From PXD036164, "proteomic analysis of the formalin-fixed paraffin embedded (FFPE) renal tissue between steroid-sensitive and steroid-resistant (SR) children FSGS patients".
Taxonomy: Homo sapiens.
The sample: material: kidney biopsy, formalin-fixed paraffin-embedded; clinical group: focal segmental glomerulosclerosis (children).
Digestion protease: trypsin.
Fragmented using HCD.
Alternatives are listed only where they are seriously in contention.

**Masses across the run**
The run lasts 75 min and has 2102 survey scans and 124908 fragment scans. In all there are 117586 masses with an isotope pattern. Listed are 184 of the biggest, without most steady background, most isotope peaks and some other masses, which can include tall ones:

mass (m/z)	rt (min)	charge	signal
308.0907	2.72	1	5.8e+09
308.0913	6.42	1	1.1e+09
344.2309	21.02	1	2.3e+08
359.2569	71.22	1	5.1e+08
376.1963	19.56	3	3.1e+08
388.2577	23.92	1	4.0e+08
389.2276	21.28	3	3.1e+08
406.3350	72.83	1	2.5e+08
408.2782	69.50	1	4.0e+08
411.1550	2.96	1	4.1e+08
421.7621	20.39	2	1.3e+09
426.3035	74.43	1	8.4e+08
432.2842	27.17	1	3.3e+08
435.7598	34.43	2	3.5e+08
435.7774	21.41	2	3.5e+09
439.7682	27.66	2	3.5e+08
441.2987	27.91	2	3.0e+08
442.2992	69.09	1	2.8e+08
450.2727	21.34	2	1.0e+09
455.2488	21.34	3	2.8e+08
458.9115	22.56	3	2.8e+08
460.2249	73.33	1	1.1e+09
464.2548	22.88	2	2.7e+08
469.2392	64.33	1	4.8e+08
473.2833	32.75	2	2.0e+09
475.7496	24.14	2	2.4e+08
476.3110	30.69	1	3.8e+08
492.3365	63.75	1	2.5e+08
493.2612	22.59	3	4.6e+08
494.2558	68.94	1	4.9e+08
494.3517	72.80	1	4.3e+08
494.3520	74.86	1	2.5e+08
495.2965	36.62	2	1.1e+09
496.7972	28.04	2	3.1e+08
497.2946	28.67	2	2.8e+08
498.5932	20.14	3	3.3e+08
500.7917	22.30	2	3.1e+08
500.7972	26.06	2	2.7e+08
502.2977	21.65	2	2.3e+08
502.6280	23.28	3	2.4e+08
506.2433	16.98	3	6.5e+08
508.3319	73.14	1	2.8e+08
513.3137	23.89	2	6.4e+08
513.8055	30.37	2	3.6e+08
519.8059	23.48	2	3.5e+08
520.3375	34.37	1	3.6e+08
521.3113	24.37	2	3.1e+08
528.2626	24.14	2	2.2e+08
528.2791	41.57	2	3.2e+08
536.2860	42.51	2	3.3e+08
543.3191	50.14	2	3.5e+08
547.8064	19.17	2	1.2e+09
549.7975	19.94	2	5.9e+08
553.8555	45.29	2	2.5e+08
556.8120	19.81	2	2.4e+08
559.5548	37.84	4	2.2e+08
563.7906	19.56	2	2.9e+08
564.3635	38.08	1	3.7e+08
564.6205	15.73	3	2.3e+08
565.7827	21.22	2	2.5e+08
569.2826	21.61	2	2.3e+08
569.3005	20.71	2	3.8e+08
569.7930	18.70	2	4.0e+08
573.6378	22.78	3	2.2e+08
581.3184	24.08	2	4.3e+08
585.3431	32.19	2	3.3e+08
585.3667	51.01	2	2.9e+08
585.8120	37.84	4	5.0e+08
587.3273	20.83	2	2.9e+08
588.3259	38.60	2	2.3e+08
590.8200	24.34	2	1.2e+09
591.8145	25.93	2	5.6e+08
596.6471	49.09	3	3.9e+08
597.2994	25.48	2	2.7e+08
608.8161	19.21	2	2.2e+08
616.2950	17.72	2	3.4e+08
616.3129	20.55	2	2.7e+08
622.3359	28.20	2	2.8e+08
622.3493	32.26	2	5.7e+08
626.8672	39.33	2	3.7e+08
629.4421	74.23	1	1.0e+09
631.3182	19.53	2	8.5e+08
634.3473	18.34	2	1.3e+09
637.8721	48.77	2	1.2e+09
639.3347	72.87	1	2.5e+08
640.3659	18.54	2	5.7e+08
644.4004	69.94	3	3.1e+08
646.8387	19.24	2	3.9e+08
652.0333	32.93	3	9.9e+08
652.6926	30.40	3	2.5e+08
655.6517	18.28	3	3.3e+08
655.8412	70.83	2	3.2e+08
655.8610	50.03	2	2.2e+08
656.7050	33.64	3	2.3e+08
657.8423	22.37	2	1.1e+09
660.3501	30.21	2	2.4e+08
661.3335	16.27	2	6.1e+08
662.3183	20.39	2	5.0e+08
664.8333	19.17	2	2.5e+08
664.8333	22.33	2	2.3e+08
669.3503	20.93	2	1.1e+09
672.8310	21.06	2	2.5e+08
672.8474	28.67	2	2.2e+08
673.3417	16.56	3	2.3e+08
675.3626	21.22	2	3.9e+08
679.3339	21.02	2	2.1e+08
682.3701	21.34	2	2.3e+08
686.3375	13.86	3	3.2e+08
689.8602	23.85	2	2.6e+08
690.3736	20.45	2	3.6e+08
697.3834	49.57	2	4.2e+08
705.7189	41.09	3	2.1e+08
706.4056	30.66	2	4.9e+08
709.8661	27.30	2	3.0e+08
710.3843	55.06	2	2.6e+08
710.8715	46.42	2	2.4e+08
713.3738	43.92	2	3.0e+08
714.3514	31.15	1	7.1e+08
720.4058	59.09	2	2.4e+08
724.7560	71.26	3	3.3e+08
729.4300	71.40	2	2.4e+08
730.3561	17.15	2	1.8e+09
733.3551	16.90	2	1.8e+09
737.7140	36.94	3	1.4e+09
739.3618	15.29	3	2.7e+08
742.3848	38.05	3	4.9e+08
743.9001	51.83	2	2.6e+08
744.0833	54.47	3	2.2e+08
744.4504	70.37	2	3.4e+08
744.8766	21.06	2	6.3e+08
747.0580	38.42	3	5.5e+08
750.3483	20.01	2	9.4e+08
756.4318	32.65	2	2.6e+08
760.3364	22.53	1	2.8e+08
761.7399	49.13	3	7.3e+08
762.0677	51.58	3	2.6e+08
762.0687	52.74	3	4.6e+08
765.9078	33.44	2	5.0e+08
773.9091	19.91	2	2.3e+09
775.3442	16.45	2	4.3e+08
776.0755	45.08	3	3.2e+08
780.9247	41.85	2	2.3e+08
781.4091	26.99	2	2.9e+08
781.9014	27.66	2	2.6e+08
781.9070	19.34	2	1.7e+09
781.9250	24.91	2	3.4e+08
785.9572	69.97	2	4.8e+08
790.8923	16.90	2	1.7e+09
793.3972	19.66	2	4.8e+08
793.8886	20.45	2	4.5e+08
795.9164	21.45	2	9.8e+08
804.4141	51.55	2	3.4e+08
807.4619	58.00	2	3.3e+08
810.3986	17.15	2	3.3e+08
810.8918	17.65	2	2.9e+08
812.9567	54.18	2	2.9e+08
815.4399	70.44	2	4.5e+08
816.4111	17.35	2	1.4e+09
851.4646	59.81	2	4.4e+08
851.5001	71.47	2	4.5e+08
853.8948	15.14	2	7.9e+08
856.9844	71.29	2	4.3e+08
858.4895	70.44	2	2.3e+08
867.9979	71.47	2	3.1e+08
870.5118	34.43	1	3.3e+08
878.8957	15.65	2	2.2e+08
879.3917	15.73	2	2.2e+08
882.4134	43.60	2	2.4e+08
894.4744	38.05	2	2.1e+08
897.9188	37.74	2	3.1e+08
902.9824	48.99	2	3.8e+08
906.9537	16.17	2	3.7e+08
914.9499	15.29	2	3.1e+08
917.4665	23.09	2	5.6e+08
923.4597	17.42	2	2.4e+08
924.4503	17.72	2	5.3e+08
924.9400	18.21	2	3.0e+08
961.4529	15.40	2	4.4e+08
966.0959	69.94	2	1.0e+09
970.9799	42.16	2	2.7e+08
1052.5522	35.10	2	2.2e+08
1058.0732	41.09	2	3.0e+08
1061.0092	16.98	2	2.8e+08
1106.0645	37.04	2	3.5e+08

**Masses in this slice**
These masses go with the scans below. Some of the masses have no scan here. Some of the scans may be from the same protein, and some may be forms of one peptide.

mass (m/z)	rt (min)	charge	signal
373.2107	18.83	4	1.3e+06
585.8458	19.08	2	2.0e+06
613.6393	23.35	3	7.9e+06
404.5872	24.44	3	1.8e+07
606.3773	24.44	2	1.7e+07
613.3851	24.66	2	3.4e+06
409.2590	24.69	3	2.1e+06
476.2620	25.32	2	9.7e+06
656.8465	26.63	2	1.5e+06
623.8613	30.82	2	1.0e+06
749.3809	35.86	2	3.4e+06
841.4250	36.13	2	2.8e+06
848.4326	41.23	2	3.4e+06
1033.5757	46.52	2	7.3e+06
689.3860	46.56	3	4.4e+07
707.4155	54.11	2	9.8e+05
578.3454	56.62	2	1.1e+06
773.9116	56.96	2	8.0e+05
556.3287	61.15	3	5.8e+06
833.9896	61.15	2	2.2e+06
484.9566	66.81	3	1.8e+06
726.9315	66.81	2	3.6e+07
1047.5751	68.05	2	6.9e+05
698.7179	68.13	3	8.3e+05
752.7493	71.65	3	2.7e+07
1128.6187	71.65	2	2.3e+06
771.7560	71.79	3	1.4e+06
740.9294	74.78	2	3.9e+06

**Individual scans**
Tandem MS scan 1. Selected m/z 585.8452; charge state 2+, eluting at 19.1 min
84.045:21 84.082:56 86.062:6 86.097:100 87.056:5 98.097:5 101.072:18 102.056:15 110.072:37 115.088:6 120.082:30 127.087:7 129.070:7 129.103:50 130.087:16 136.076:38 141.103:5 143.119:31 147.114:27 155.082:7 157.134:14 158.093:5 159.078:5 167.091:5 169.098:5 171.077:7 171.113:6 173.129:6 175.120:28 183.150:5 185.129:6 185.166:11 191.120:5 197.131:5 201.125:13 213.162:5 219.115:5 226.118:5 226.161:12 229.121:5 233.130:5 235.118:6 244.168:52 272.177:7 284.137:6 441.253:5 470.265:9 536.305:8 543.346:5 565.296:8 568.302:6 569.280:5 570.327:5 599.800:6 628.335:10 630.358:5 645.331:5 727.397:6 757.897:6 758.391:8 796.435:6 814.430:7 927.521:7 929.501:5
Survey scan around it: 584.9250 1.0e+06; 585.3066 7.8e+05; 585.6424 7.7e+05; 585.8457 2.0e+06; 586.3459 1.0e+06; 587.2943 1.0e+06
Interpreted peaks:
  84.082 K-NH3 immonium
  86.097 L/I immonium
  129.103 y1-H2O
  130.087 y1-NH3
  147.114 y1
  244.168 y2
  272.177 y5²⁺
  536.305 y10²⁺
  543.346 y5
  628.335 b6
  727.397 b7
  796.435 b8-H2O
  814.430 b8
  927.521 b9
  929.501 y9
Call: VK(me)GDVDVSLPK
Match confidence: probable
Close rivals: none found

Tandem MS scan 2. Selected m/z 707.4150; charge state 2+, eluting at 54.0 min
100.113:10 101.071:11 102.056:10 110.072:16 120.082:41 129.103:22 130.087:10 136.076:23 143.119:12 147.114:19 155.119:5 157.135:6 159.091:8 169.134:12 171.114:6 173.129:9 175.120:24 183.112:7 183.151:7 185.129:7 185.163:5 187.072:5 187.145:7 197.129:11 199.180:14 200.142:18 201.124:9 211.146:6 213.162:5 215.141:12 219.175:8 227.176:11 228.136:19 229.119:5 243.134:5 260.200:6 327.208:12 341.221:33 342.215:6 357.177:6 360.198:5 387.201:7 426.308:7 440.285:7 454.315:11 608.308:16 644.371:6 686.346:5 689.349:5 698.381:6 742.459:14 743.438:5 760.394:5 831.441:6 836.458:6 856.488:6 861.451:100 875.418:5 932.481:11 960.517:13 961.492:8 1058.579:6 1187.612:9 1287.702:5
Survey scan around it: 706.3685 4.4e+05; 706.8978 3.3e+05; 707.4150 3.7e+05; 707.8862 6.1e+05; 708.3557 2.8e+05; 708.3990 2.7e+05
Interpreted peaks:
  136.076 Y immonium
  175.120 y1
  199.180 a2
  227.176 b2
  341.221 b3
  387.201 y3
  440.285 int(LNLV)
  861.451 y7
  960.517 y8
Call: LLNLVPTYIPDR
Match confidence: secure
Close rivals: none found

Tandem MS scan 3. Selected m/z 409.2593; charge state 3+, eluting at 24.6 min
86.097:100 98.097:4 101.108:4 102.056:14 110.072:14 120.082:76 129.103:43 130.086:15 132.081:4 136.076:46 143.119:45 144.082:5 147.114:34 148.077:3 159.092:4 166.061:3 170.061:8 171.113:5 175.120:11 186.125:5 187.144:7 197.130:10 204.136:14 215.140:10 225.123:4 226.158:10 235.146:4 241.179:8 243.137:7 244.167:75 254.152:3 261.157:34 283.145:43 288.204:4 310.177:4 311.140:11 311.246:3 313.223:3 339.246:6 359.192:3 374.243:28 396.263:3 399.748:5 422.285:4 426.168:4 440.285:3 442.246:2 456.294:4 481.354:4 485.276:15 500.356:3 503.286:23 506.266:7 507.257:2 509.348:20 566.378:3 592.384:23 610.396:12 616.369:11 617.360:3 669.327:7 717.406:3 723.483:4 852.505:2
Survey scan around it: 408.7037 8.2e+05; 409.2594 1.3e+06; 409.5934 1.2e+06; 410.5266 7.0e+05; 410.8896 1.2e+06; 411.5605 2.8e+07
Interpreted peaks:
  86.097 L/I immonium
  101.108 K immonium
  102.056 E immonium
  129.103 y1-H2O
  130.086 y1-NH3
  143.119 a2
  147.114 y1
  171.113 b2
  186.125 y2-H2O
  187.144 int(TL-CO)
  197.130 b4-NH3²⁺
  204.136 y2
  215.140 int(TL)
  243.137 y5-H2O²⁺
  261.157 y3
  313.223 b3
  374.243 y4
  481.354 a5
  485.276 y5-H2O
  503.286 y5
  509.348 b5
  592.384 b6-H2O
  610.396 b6
  616.369 y6
  717.406 y7
  723.483 b7
Call: GIK(me)PVTLELGGK
Match confidence: probable
Close rivals: none found

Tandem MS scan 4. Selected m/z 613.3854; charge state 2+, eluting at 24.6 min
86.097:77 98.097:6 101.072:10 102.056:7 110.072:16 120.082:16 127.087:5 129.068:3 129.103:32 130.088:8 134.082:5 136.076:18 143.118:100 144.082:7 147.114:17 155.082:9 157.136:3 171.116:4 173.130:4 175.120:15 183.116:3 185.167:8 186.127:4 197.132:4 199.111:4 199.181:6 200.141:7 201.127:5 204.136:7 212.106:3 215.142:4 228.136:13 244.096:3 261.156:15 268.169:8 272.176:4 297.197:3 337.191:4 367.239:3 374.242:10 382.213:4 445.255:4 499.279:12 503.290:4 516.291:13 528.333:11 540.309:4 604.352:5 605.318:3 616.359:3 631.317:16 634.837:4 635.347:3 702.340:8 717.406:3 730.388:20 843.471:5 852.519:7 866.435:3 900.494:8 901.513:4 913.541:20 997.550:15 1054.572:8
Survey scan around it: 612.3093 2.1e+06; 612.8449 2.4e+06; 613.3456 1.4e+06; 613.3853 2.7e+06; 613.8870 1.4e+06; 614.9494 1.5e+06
The same neutral mass as scan 3, in a different charge state and at about the same time. Recurring here: scan 3's b2, y1, y2, y3, y4, y5, y6 and y7.
Interpreted peaks:
  86.097 L/I immonium
  102.056 E immonium
  129.103 y1-H2O
  130.088 y1-NH3
  143.118 a2
  147.114 y1
  171.116 b2
  186.127 y2-H2O
  197.132 int(PV)
  204.136 y2
  215.142 int(TL)
  228.136 int(LGG)
  261.156 y3
  374.242 y4
  503.290 y5
  528.333 y10²⁺
  540.309 int(PVTLE)
  616.359 y6
  717.406 y7
  852.519 b8
  913.541 y9
Call: GIK(me)PVTLELGGK
Match confidence: probable
Close rivals: none found

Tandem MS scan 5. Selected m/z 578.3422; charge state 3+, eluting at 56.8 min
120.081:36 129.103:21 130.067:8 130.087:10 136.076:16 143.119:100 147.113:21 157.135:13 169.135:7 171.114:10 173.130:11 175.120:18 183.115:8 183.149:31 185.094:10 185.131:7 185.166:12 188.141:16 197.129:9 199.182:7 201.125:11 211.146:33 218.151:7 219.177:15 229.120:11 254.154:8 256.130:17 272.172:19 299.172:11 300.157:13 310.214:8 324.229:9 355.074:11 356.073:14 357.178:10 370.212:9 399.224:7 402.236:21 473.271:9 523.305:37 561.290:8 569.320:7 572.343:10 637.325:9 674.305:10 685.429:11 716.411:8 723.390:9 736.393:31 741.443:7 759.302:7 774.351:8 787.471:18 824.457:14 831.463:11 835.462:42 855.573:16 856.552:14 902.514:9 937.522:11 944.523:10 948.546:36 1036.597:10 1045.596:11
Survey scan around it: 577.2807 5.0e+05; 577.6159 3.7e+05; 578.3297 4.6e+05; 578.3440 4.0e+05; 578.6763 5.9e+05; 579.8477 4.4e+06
Interpreted peaks:
  129.103 y1-H2O
  130.087 y1-NH3
  143.119 a1
  147.113 y1
  171.114 b1
  256.130 int(PGT)
  299.172 b2
  300.157 int(AVE)
  370.212 b3
  399.224 int(AVEV)
  402.236 y4
  473.271 y5
  569.320 y6-NH3
  572.343 precursor-H2O³⁺
  824.457 y8
  1036.597 y10
Call: (cam)-LQAVEVVITHLAPGTK
Match confidence: probable
Close rivals: none found

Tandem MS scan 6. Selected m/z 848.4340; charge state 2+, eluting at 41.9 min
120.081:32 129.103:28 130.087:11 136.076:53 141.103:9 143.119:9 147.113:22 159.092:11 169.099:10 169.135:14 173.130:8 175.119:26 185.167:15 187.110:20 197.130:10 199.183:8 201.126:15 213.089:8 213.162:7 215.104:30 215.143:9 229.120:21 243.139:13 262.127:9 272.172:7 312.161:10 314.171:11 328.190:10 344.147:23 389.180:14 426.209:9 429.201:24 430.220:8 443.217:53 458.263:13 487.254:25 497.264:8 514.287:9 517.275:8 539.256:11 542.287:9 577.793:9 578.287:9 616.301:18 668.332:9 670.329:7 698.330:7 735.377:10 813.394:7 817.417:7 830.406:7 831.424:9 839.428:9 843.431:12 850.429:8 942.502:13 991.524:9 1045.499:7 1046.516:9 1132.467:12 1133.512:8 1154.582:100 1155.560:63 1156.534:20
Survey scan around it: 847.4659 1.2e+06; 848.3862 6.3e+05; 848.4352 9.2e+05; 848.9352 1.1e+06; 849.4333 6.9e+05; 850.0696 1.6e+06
Interpreted peaks: no ion series assigned
Call: unassigned

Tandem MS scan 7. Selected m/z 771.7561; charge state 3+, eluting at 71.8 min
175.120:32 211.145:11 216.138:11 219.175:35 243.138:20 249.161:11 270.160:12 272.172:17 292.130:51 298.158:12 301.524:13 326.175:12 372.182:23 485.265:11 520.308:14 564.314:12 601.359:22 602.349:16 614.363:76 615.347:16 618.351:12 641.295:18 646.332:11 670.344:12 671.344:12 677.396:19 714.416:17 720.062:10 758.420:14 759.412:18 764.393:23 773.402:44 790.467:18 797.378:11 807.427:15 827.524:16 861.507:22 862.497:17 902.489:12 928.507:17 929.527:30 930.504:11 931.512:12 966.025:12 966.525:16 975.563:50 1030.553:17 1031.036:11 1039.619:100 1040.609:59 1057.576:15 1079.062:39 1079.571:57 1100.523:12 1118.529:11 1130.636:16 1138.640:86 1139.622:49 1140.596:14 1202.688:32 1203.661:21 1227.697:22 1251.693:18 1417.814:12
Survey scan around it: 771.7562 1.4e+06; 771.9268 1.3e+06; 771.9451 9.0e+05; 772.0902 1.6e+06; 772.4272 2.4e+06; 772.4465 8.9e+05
Interpreted peaks:
  175.120 y1
  326.175 int(PDL)
  520.308 y9²⁺
  601.359 y5
  797.378 b7
  827.524 y7
  928.507 y16-H2O²⁺
  966.025 y17²⁺
  966.525 y17²⁺ iso1
  1030.553 y18²⁺
  1039.619 y9
  1079.062 y19²⁺
  1079.571 y19²⁺ iso1
  1202.688 y10
  1417.814 y12
Call: (cam)-VPEGLEDVSKYPDLIAELLR
Match confidence: probable
Close rivals: none found

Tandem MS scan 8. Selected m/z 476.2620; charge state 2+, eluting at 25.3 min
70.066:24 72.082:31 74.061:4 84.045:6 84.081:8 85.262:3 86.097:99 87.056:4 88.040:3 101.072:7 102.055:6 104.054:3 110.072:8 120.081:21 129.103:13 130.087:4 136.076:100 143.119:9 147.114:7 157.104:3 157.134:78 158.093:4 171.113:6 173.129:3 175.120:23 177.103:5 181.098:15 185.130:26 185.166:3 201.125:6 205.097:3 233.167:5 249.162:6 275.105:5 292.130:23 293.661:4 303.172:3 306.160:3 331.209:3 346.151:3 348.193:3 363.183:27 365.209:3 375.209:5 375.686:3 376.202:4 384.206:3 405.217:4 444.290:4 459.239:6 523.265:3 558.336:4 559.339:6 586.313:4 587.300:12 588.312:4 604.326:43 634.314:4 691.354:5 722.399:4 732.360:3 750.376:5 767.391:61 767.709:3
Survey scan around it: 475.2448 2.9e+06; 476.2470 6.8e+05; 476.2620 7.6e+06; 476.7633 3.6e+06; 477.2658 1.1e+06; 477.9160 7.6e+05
Interpreted peaks:
  84.045 Q-NH3 immonium
  86.097 L/I immonium
  101.072 Q immonium
  104.054 M immonium
  136.076 Y immonium
  143.119 int(LG-CO)
  157.134 a2
  158.093 y1-NH3
  171.113 int(LG)
  175.120 y1
  185.130 b2
  292.130 int(YQ)
  306.160 y2
  348.193 b3
  363.183 y3
  375.686 y6-NH3²⁺
  405.217 int(LYQ)
  459.239 y4-NH3
  587.300 y5-NH3
  604.326 y5
  767.391 y6
Call: ALYQLGMR
Match confidence: secure
Close rivals: none found

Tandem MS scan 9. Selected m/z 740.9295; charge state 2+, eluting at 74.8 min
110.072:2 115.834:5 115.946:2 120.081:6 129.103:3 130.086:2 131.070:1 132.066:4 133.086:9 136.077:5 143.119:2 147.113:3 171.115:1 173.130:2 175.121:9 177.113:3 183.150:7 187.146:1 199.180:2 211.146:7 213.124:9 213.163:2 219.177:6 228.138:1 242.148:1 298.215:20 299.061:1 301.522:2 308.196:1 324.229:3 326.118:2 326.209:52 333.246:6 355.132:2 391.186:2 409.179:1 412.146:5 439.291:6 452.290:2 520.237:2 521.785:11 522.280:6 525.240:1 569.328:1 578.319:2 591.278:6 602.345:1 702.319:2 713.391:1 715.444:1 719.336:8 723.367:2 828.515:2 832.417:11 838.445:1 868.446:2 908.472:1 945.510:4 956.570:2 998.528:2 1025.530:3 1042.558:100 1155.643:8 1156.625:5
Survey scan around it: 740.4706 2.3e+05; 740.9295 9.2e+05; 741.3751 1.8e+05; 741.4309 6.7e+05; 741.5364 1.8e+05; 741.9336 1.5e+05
Interpreted peaks:
  175.121 y1
  183.150 int(LP-CO)
  211.146 int(LP)
  213.124 b2
  298.215 a3
  308.196 b3-H2O
  324.229 int(LLP)
  326.209 b3
  391.186 y3
  439.291 b4
  452.290 int(PLLQ)
  520.237 y4
  521.785 y9²⁺
  569.328 y10-H2O²⁺
  578.319 y10²⁺
  591.278 y5
  702.319 y6-NH3
  719.336 y6
  832.417 y7
  945.510 y8
  1025.530 y9-NH3
  1042.558 y9
  1155.643 y10
Call: (fo)-IALLPLLQAETDR
Match confidence: probable
Close rivals: none found

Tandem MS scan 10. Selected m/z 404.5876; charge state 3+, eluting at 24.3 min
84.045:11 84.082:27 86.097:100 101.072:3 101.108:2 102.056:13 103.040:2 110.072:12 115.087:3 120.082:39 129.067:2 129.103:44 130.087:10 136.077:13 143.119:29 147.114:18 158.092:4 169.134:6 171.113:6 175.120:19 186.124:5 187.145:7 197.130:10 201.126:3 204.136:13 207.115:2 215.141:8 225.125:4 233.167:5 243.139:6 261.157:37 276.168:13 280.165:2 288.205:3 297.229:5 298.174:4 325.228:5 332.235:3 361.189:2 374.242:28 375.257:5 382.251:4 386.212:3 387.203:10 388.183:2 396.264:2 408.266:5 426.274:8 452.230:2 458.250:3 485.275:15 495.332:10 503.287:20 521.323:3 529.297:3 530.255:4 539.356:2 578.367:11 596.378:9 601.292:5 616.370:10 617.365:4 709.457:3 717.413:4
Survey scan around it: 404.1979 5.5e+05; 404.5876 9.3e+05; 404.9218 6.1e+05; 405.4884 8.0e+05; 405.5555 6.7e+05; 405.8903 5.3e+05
Compared with scan 3, this peptide measures about 14.02 Da lighter. The peaks in common include that scan's b2, y1, y2, y3, y4, y5, y6 and y7. Shifted by that mass: that scan's b5 to 495.332, b6 to 596.378, b7 to 709.457.
Interpreted peaks:
  84.045 E-H2O immonium
  84.082 K-NH3 immonium
  86.097 L/I immonium
  101.108 K immonium
  102.056 E immonium
  129.103 y1-H2O
  130.087 y1-NH3
  143.119 a2
  147.114 y1
  169.134 int(PV-CO)
  171.113 b2
  186.124 y2-H2O
  187.145 int(TL-CO)
  197.130 int(PV)
  201.126 int(VT)
  204.136 y2
  215.141 int(TL)
  243.139 y5-H2O²⁺
  261.157 y3
  325.228 int(KPV)
  374.242 y4
  396.264 b4
  426.274 int(KPVT)
  485.275 y5-H2O
  495.332 b5
  503.287 y5
  521.323 y10²⁺
  578.367 b6-H2O
  596.378 b6
  616.370 y6
  709.457 b7
  717.413 y7
Call: GIKPVTLELGGK
Match confidence: secure
Close rivals: none found

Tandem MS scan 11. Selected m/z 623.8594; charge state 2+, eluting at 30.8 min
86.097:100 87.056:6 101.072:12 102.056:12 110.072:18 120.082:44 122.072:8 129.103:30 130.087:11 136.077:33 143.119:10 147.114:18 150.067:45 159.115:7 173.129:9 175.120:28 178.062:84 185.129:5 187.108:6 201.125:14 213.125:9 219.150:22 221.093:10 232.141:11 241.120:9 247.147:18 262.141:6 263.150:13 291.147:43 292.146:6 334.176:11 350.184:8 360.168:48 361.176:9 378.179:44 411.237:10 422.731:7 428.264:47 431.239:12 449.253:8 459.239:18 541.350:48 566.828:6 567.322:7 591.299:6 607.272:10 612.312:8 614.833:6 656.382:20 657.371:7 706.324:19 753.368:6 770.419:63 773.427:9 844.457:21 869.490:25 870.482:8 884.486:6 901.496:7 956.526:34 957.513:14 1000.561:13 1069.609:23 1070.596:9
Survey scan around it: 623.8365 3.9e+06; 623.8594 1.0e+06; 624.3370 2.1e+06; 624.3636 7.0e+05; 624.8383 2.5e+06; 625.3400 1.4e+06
Interpreted peaks:
  86.097 L/I immonium
  101.072 Q immonium
  102.056 E immonium
  120.082 F immonium
  129.103 y1-H2O
  130.087 y1-NH3
  147.114 y1
  219.150 a2
  247.147 b2
  262.141 y2
  773.427 y6
  884.486 y7-NH3
  901.496 y7
  1000.561 y8
Call: VFVQK(fo)EILDK
Match confidence: uncertain
Close rivals: none found

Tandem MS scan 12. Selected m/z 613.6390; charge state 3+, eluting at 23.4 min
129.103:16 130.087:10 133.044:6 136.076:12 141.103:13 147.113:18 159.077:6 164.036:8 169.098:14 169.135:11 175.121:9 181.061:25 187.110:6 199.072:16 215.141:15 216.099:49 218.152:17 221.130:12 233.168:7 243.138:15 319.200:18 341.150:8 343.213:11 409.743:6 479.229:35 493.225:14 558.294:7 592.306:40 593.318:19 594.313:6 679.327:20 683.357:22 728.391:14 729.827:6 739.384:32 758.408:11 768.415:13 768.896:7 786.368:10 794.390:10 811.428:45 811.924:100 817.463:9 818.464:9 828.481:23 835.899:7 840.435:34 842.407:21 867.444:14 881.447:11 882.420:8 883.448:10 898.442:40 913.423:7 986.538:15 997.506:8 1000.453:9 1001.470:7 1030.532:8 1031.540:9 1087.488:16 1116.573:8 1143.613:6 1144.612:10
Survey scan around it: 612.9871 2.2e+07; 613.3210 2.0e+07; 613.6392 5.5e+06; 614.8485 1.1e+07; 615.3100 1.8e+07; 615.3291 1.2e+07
Interpreted peaks:
  133.044 C(cam) immonium
  136.076 Y immonium
  141.103 a2
  169.098 b2
  175.121 y1
  493.225 y4
  679.327 y6
  729.827 y13²⁺
  786.368 y14²⁺
  835.899 y15²⁺
  913.423 y8
  997.506 b10
  1000.453 y9
  1087.488 y10
Call: APVIFSHSSAYSVC(cam)ASR
Match confidence: probable
Close rivals: none found
Further peaks fit a co-eluting peptide: SQSVRPGADVTFIC(cam)TAK (3+, m/z 612.99): y1 147.113, b2 216.099, y2 218.152, y3 319.200, y4 479.229, y6 739.384, y7 840.435, b9 898.442

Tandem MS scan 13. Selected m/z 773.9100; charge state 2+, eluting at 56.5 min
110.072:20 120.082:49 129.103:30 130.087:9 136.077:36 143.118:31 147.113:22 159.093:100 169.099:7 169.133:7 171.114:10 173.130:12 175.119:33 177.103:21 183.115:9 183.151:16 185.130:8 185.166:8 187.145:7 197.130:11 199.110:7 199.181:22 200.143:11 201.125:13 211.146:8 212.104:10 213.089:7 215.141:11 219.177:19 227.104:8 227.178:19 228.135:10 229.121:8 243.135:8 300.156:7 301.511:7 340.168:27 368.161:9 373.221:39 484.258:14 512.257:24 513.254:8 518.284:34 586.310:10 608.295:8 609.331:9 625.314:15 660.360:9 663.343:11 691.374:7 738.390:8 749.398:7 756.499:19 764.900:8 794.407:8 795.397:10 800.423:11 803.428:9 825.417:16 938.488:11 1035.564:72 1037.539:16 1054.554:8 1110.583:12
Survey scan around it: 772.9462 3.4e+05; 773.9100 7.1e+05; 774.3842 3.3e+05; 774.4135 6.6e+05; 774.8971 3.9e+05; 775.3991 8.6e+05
Interpreted peaks:
  110.072 H immonium
  159.093 W immonium
  175.119 y1
  213.089 b2
  373.221 y3
  484.258 a4
  512.257 b4
  518.284 y9²⁺
  625.314 y5
  663.343 int(PLSIHD)
  738.390 y6
  764.900 precursor-H2O²⁺
  825.417 y7
  938.488 y8
  1035.564 y9
Call: (pyro)-QTLWPLSIHDPTR
Match confidence: secure
Close rivals: none found

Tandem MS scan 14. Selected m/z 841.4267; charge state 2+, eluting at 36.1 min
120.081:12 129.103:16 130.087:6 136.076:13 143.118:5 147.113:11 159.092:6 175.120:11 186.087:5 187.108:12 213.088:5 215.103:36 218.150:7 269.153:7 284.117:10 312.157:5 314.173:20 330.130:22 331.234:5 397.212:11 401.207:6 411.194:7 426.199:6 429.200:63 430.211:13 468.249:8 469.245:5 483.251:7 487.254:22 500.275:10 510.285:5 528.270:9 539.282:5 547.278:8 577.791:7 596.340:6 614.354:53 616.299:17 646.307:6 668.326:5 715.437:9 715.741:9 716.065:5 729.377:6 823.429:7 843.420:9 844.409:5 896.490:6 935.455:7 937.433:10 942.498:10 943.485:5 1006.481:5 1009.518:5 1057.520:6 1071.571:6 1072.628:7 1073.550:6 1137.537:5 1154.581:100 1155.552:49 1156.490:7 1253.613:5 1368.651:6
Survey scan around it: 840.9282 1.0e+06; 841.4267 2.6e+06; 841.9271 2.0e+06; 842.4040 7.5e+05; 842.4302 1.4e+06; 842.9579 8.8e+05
Interpreted peaks:
  129.103 y1-H2O
  130.087 y1-NH3
  147.113 y1
  187.108 a2
  213.088 int(PD)
  215.103 b2
  218.150 y2
  312.157 int(DVP)
  314.173 b3
  330.130 int(DVD)
  397.212 int(IEGP)
  401.207 a4
  411.194 b4-H2O
  426.199 int(PDVN)
  429.200 b4
  469.245 y5-H2O
  487.254 y5
  500.275 a5
  528.270 b5
  539.282 int(PDVNI)
  577.791 y11²⁺
  616.299 y6
  668.326 int(PDVNIE)
  729.377 y7
  843.420 y8
  935.455 b9-H2O
  942.498 y9
  1057.520 y10
  1137.537 y11-NH3
  1154.581 y11
  1368.651 y13
Call: VDVDVPDVNIEGPDAK
Match confidence: secure
Close rivals: none found

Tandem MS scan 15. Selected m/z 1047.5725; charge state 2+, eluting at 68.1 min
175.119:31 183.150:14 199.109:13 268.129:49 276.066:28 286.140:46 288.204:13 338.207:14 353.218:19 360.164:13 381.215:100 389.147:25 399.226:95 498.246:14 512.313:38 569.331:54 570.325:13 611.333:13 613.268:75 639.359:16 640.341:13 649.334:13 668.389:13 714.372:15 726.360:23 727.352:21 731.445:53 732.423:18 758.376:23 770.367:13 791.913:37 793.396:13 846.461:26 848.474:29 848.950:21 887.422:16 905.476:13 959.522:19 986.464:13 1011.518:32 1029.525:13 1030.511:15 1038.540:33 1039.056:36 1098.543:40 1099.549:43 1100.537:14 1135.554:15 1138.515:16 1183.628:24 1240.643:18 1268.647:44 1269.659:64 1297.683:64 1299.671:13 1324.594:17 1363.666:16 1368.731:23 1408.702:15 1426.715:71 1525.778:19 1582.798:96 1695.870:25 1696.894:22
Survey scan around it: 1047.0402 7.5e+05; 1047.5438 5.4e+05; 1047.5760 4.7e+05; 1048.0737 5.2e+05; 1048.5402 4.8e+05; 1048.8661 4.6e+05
Interpreted peaks:
  175.119 y1
  199.109 b2
  268.129 b3-H2O
  286.140 b3
  288.204 y2
  381.215 b4-H2O
  399.226 b4
  512.313 b5
  569.331 b6
  640.341 y13-H2O²⁺
  649.334 y13²⁺
  668.389 b7
  731.445 y7
  791.913 y16²⁺
  846.461 y8
  1030.511 b11-H2O
  1038.540 precursor-H2O²⁺
  1039.056 precursor-NH3²⁺
  1135.554 b12
  1183.628 y11
  1240.643 y12
  1297.683 y13
  1363.666 b14
  1408.702 y14-H2O
  1426.715 y14
  1525.778 y15
  1582.798 y16
  1695.870 y17
Call: (fo)-VASLIGVEGGHSIDSSLGVLR
Match confidence: probable
Close rivals: none found

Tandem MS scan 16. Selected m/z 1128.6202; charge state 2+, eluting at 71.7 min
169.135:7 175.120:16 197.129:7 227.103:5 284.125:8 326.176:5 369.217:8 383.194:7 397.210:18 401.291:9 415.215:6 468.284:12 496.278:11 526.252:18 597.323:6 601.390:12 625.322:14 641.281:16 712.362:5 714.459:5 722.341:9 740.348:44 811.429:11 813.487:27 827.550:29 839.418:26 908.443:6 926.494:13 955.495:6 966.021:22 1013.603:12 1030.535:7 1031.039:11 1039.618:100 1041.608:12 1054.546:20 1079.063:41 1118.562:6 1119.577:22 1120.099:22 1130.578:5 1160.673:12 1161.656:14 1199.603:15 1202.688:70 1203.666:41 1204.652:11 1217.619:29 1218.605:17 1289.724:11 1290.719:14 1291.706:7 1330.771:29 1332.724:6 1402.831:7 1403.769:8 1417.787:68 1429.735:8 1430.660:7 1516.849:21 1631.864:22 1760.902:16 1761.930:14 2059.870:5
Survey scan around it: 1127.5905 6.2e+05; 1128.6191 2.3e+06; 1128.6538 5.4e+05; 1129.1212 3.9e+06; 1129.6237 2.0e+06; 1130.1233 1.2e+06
Relative to scan 7, the neutral mass is about 57.02 Da lighter. Shared peaks include that scan's y1, y9, y10, y12, y17²⁺, y18²⁺ and y19²⁺. Moved by the same mass: scan 7's b7 to 740.348.
Interpreted peaks:
  169.135 a2
  175.120 y1
  197.129 b2
  227.103 int(PE)
  284.125 int(PEG)
  326.176 b3
  383.194 b4
  397.210 int(PEGL)
  401.291 y3
  468.284 a5
  496.278 b5
  526.252 int(PEGLE)
  597.323 a6
  625.322 b6
  641.281 int(PEGLED)
  714.459 y6
  722.341 b7-H2O
  740.348 b7
  827.550 y7
  839.418 b8
  908.443 b9-H2O
  966.021 y17²⁺
  1030.535 y18²⁺
  1031.039 y18²⁺ iso1
  1039.618 y9
  1054.546 b10
  1079.063 y19²⁺
  1120.099 precursor-NH3²⁺
  1199.603 b11-H2O
  1202.688 y10
  1217.619 b11
  1330.771 y11
  1417.787 y12
  1516.849 y13
Call: VPEGLEDVSKYPDLIAELLR
Match confidence: secure
Close rivals: none found

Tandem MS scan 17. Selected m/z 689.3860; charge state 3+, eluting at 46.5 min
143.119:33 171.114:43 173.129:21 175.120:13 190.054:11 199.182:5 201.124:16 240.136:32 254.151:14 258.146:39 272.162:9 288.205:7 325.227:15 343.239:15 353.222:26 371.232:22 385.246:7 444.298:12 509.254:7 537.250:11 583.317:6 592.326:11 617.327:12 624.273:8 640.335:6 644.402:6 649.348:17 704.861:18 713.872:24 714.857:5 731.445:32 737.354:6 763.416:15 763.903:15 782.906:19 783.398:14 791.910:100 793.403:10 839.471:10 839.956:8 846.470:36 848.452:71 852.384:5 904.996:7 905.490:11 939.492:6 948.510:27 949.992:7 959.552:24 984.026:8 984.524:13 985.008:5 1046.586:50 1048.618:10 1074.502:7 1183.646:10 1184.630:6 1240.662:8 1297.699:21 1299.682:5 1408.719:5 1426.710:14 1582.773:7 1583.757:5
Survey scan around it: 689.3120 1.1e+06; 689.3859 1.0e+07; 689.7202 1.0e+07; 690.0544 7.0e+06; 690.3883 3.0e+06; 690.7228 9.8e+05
Relative to scan 15, the neutral mass is about 27.99 Da lighter. Recurring here: scan 15's y7, y8, y11, y12, y13, y13²⁺, y14 and y16²⁺. Moved by the same mass: scan 15's b2 to 171.114, b3 to 258.146, b4 to 371.232.
Interpreted peaks:
  143.119 a2
  171.114 b2
  173.129 int(SL-CO)
  175.120 y1
  201.124 int(SL)
  240.136 b3-H2O
  254.151 int(ASL-H2O)
  258.146 b3
  272.162 int(ASL)
  288.205 y2
  353.222 b4-H2O
  371.232 b4
  385.246 int(ASLI)
  444.298 y4
  583.317 y11-H2O²⁺
  592.326 y11²⁺
  640.335 y13-H2O²⁺
  644.402 y6
  649.348 y13²⁺
  704.861 y14-H2O²⁺
  713.872 y14²⁺
  731.445 y7
  763.416 y15²⁺
  782.906 y16-H2O²⁺
  783.398 y16-NH3²⁺
  791.910 y16²⁺
  839.956 y17-NH3²⁺
  846.470 y8
  848.452 y17²⁺
  904.996 y18²⁺
  905.490 y18²⁺ iso1
  939.492 y19-H2O²⁺
  948.510 y19²⁺
  959.552 y9
  984.026 y20²⁺
  984.524 y20²⁺ iso1
  1046.586 y10
  1183.646 y11
  1240.662 y12
  1297.699 y13
  1408.719 y14-H2O
  1426.710 y14
Call: VASLIGVEGGHSIDSSLGVLR
Match confidence: secure
Close rivals: none found

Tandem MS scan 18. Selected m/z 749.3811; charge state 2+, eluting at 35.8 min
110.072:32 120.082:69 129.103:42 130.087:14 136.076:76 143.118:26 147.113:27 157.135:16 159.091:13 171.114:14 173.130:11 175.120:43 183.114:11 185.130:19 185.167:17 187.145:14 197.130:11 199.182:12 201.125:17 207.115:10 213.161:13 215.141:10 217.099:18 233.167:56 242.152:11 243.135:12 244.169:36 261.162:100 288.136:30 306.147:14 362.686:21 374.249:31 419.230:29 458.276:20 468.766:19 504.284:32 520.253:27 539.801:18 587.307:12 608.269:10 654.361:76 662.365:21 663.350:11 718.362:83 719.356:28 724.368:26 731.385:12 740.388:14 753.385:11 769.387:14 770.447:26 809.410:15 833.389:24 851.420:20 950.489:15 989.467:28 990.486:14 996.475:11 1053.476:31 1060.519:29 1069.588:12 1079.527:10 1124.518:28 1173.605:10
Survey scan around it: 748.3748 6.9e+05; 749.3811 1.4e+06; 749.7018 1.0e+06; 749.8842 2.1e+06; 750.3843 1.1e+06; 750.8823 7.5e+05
Interpreted peaks:
  120.082 F immonium
  136.076 Y immonium
  175.120 y1
  233.167 a2
  242.152 int(LAG)
  261.162 b2
  374.249 b3
  520.253 y4
  654.361 y6-CH4SO
  718.362 y6
  769.387 y7-CH4SO
  833.389 y7
  1053.476 y9
  1060.519 y10-CH4SO
  1124.518 y10
  1173.605 y11-CH4SO
Call: LFLAGYDPTPTM(ox)R
Match confidence: secure
Close rivals: none found

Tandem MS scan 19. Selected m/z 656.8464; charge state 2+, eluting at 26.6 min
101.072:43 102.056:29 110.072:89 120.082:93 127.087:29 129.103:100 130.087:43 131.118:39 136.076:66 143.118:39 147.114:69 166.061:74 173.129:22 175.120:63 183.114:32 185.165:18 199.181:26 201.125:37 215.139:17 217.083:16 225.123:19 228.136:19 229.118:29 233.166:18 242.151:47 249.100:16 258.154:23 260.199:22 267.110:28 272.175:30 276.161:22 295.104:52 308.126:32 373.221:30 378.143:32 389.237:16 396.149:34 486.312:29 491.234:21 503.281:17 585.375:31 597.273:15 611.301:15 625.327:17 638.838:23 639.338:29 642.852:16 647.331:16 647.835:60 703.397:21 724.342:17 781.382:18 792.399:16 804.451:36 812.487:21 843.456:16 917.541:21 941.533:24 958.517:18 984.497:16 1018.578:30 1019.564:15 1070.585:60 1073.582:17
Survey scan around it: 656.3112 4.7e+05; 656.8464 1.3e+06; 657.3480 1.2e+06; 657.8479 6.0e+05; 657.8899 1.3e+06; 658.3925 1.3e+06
Interpreted peaks:
  102.056 E immonium
  110.072 H immonium
  129.103 y1-H2O
  130.087 y1-NH3
  147.114 y1
  166.061 b1
  267.110 a2
  295.104 b2
  378.143 b3-H2O
  389.237 y3
  396.149 b3
  491.234 b4-H2O
  503.281 y4
  647.835 precursor-H2O²⁺
  703.397 y6
  792.399 b7-H2O
  804.451 y7
  917.541 y8
  1018.578 y9
Call: (fo)-HETLTSLNLEK
Match confidence: probable
Close rivals: none found

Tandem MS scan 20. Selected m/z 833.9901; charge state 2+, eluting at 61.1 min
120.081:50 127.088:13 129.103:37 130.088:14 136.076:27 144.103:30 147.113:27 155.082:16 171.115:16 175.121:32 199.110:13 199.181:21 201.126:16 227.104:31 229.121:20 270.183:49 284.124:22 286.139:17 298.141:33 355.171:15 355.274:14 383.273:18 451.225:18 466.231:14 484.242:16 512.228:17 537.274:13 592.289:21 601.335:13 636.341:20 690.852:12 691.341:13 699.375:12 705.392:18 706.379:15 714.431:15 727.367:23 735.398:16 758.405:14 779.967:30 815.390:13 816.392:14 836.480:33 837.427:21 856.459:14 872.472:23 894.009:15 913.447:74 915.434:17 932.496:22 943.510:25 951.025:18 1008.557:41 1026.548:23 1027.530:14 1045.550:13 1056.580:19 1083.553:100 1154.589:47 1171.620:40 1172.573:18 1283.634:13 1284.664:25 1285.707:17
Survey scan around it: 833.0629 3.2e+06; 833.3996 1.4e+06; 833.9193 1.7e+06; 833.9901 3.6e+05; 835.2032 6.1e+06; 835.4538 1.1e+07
Interpreted peaks:
  129.103 y1-H2O
  130.088 y1-NH3
  147.113 y1
  171.115 b2
  270.183 b3
  355.274 a4
  383.273 b4
  636.341 y6
  872.472 y8
  943.510 y9
  1056.580 y10
  1154.589 y11-NH3
  1171.620 y11
Call: LGVLIDLAHVSVATMK
Match confidence: secure
Close rivals: none found

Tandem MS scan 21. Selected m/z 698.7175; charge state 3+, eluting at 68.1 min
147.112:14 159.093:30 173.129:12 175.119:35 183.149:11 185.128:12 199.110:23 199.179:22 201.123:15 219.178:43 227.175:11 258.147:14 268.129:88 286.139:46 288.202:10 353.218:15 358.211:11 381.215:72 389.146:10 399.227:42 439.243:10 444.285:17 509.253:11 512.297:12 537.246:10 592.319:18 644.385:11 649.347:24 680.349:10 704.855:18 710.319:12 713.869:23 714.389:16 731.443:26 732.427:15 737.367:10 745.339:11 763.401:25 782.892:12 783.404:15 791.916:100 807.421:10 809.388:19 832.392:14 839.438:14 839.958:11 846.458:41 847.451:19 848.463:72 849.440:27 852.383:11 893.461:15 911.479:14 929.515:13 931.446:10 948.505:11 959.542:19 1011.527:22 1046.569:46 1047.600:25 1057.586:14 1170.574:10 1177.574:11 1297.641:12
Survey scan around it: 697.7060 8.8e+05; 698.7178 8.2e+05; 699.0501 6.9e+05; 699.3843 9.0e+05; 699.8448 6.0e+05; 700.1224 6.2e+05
The same neutral mass as scan 15, at another charge and at about the same time. The peaks in common include scan 15's b3, b4, y1, y2, y7, y8, y13²⁺ and y16²⁺.
Interpreted peaks:
  173.129 int(SL-CO)
  175.119 y1
  199.110 b2
  199.179 int(LI-CO)
  201.123 int(SL)
  227.175 int(LI)
  258.147 a3
  268.129 b3-H2O
  286.139 b3
  288.202 y2
  381.215 b4-H2O
  399.227 b4
  444.285 y4
  592.319 y11²⁺
  649.347 y13²⁺
  704.855 y14-H2O²⁺
  713.869 y14²⁺
  731.443 y7
  763.401 y15²⁺
  783.404 y16-NH3²⁺
  791.916 y16²⁺
  839.438 y17-H2O²⁺
  839.958 y17-NH3²⁺
  846.458 y8
  848.463 y17²⁺
  893.461 b10-H2O
  911.479 b10
  948.505 y19²⁺
  959.542 y9
  1046.569 y10
Call: (fo)-VASLIGVEGGHSIDSSLGVLR
Match confidence: probable
Close rivals: none found

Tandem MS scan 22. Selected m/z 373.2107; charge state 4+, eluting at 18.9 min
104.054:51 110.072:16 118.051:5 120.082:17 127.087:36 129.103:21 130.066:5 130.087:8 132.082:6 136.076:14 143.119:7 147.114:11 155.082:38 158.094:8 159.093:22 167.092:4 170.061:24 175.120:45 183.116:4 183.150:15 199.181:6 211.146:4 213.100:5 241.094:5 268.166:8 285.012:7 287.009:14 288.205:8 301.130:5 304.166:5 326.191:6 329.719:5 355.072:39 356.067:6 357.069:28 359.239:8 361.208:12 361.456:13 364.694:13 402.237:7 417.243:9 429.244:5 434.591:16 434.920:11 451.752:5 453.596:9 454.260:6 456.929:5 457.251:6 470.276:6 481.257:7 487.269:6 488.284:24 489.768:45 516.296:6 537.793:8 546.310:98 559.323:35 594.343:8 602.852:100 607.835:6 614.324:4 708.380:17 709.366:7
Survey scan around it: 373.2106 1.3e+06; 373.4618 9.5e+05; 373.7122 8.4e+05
Interpreted peaks:
  104.054 M immonium
  110.072 H immonium
  127.087 int(GP-CO)
  155.082 int(GP)
  158.094 y1-NH3
  175.120 y1
  183.150 int(PL-CO)
  211.146 int(PL)
  268.166 int(GPL)
  304.166 y2
  326.191 y10⁴⁺
  402.237 y9³⁺
  417.243 y3
  434.591 y10³⁺
  453.596 y11³⁺
  481.257 y7-NH3²⁺
  489.768 y7²⁺
  537.793 y8-NH3²⁺
  546.310 y8²⁺
  594.343 y9-NH3²⁺
  602.852 y9²⁺
  708.380 y5
Call: MGPLINRPH(cam)LER
Match confidence: favoured
Close rivals: none found

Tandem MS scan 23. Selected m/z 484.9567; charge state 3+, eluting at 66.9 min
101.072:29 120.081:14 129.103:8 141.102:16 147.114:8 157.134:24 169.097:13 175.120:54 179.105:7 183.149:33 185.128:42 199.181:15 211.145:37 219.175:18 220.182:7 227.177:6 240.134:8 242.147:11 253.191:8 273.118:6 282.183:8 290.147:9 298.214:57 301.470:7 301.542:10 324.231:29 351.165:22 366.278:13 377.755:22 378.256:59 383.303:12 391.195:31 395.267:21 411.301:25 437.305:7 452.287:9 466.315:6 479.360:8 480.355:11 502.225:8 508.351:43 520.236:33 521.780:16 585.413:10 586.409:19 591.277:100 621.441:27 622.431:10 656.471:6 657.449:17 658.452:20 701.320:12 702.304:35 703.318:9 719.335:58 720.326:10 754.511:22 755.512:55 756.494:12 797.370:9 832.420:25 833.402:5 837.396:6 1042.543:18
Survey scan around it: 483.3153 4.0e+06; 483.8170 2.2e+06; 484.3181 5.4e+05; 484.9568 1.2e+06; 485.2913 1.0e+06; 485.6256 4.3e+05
Against scan 9, this peptide measures about 28.00 Da lighter. The peaks in common include scan 9's y1, y3, y4, y5, y6, y7 and y9²⁺. Moved by the same mass: that scan's b2 to 185.128, b3 to 298.214, b4 to 411.301.
Interpreted peaks:
  101.072 Q immonium
  157.134 a2
  175.120 y1
  183.149 int(LP-CO)
  185.128 b2
  199.181 int(LL-CO)
  211.145 int(LP)
  227.177 int(LL)
  273.118 y2-NH3
  290.147 y2
  298.214 b3
  324.231 int(LLP)
  351.165 y6-H2O²⁺
  383.303 a4
  391.195 y3
  395.267 int(ALLP)
  411.301 b4
  452.287 int(PLLQ)
  480.355 a5
  502.225 y4-H2O
  508.351 b5
  520.236 y4
  521.780 y9²⁺
  591.277 y5
  621.441 b6
  701.320 y6-H2O
  702.304 y6-NH3
  719.335 y6
  832.420 y7
Call: IALLPLLQAETDR
Match confidence: secure
Close rivals: none found

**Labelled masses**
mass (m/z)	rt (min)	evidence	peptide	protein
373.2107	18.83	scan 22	MGPLINRPH(cam)LER (uncertain)	ALDH9A1, if the peptide is right
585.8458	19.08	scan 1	VK(me)GDVDVSLPK	AHNAK
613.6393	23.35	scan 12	APVIFSHSSAYSVC(cam)ASR	DPEP1
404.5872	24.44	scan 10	GIKPVTLELGGK	ALDH9A1
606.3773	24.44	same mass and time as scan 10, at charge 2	GIKPVTLELGGK	ALDH9A1
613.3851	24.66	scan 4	GIK(me)PVTLELGGK	ALDH9A1
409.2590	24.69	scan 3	GIK(me)PVTLELGGK	ALDH9A1
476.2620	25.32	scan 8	ALYQLGMR	DPEP1
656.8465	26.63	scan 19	(fo)-HETLTSLNLEK	FAM162A
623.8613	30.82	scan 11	VFVQK(fo)EILDK (uncertain)	ALDH9A1, if the peptide is right
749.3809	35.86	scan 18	LFLAGYDPTPTM(ox)R	VPS26A
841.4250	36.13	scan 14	VDVDVPDVNIEGPDAK	AHNAK
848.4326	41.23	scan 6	no label	-
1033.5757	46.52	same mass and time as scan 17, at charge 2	VASLIGVEGGHSIDSSLGVLR	DPEP1
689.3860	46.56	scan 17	VASLIGVEGGHSIDSSLGVLR	DPEP1
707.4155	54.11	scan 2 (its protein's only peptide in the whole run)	LLNLVPTYIPDR	MYO7A (rests on one peptide)
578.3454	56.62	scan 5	(cam)-LQAVEVVITHLAPGTK	CARHSP1
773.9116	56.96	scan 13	(pyro)-QTLWPLSIHDPTR	TPRG1L
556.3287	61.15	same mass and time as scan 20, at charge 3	LGVLIDLAHVSVATMK	DPEP1
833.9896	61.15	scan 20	LGVLIDLAHVSVATMK	DPEP1
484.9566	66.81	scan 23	IALLPLLQAETDR	NDUFA13
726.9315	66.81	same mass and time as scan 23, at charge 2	IALLPLLQAETDR	NDUFA13
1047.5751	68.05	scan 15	(fo)-VASLIGVEGGHSIDSSLGVLR	DPEP1
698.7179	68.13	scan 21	(fo)-VASLIGVEGGHSIDSSLGVLR	DPEP1
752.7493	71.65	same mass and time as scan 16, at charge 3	VPEGLEDVSKYPDLIAELLR	DPEP1
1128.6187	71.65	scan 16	VPEGLEDVSKYPDLIAELLR	DPEP1
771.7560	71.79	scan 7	(cam)-VPEGLEDVSKYPDLIAELLR	DPEP1
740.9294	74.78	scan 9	(fo)-IALLPLLQAETDR	NDUFA13

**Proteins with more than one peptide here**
- Scans 1 and 14: 2 peptides of Neuroblast differentiation-associated protein AHNAK (AHNAK, Q09666). These scans cover residues 2131-2141 and 3186-3201 of its 5890 residues.
- Scans 7, 8, 12, 15, 16, 17, 20 and 21: 5 peptides of Dipeptidase 1 (DPEP1, P16444). These scans cover residues 134-162, 206-221, 229-245 and 311-330 of its 411 residues.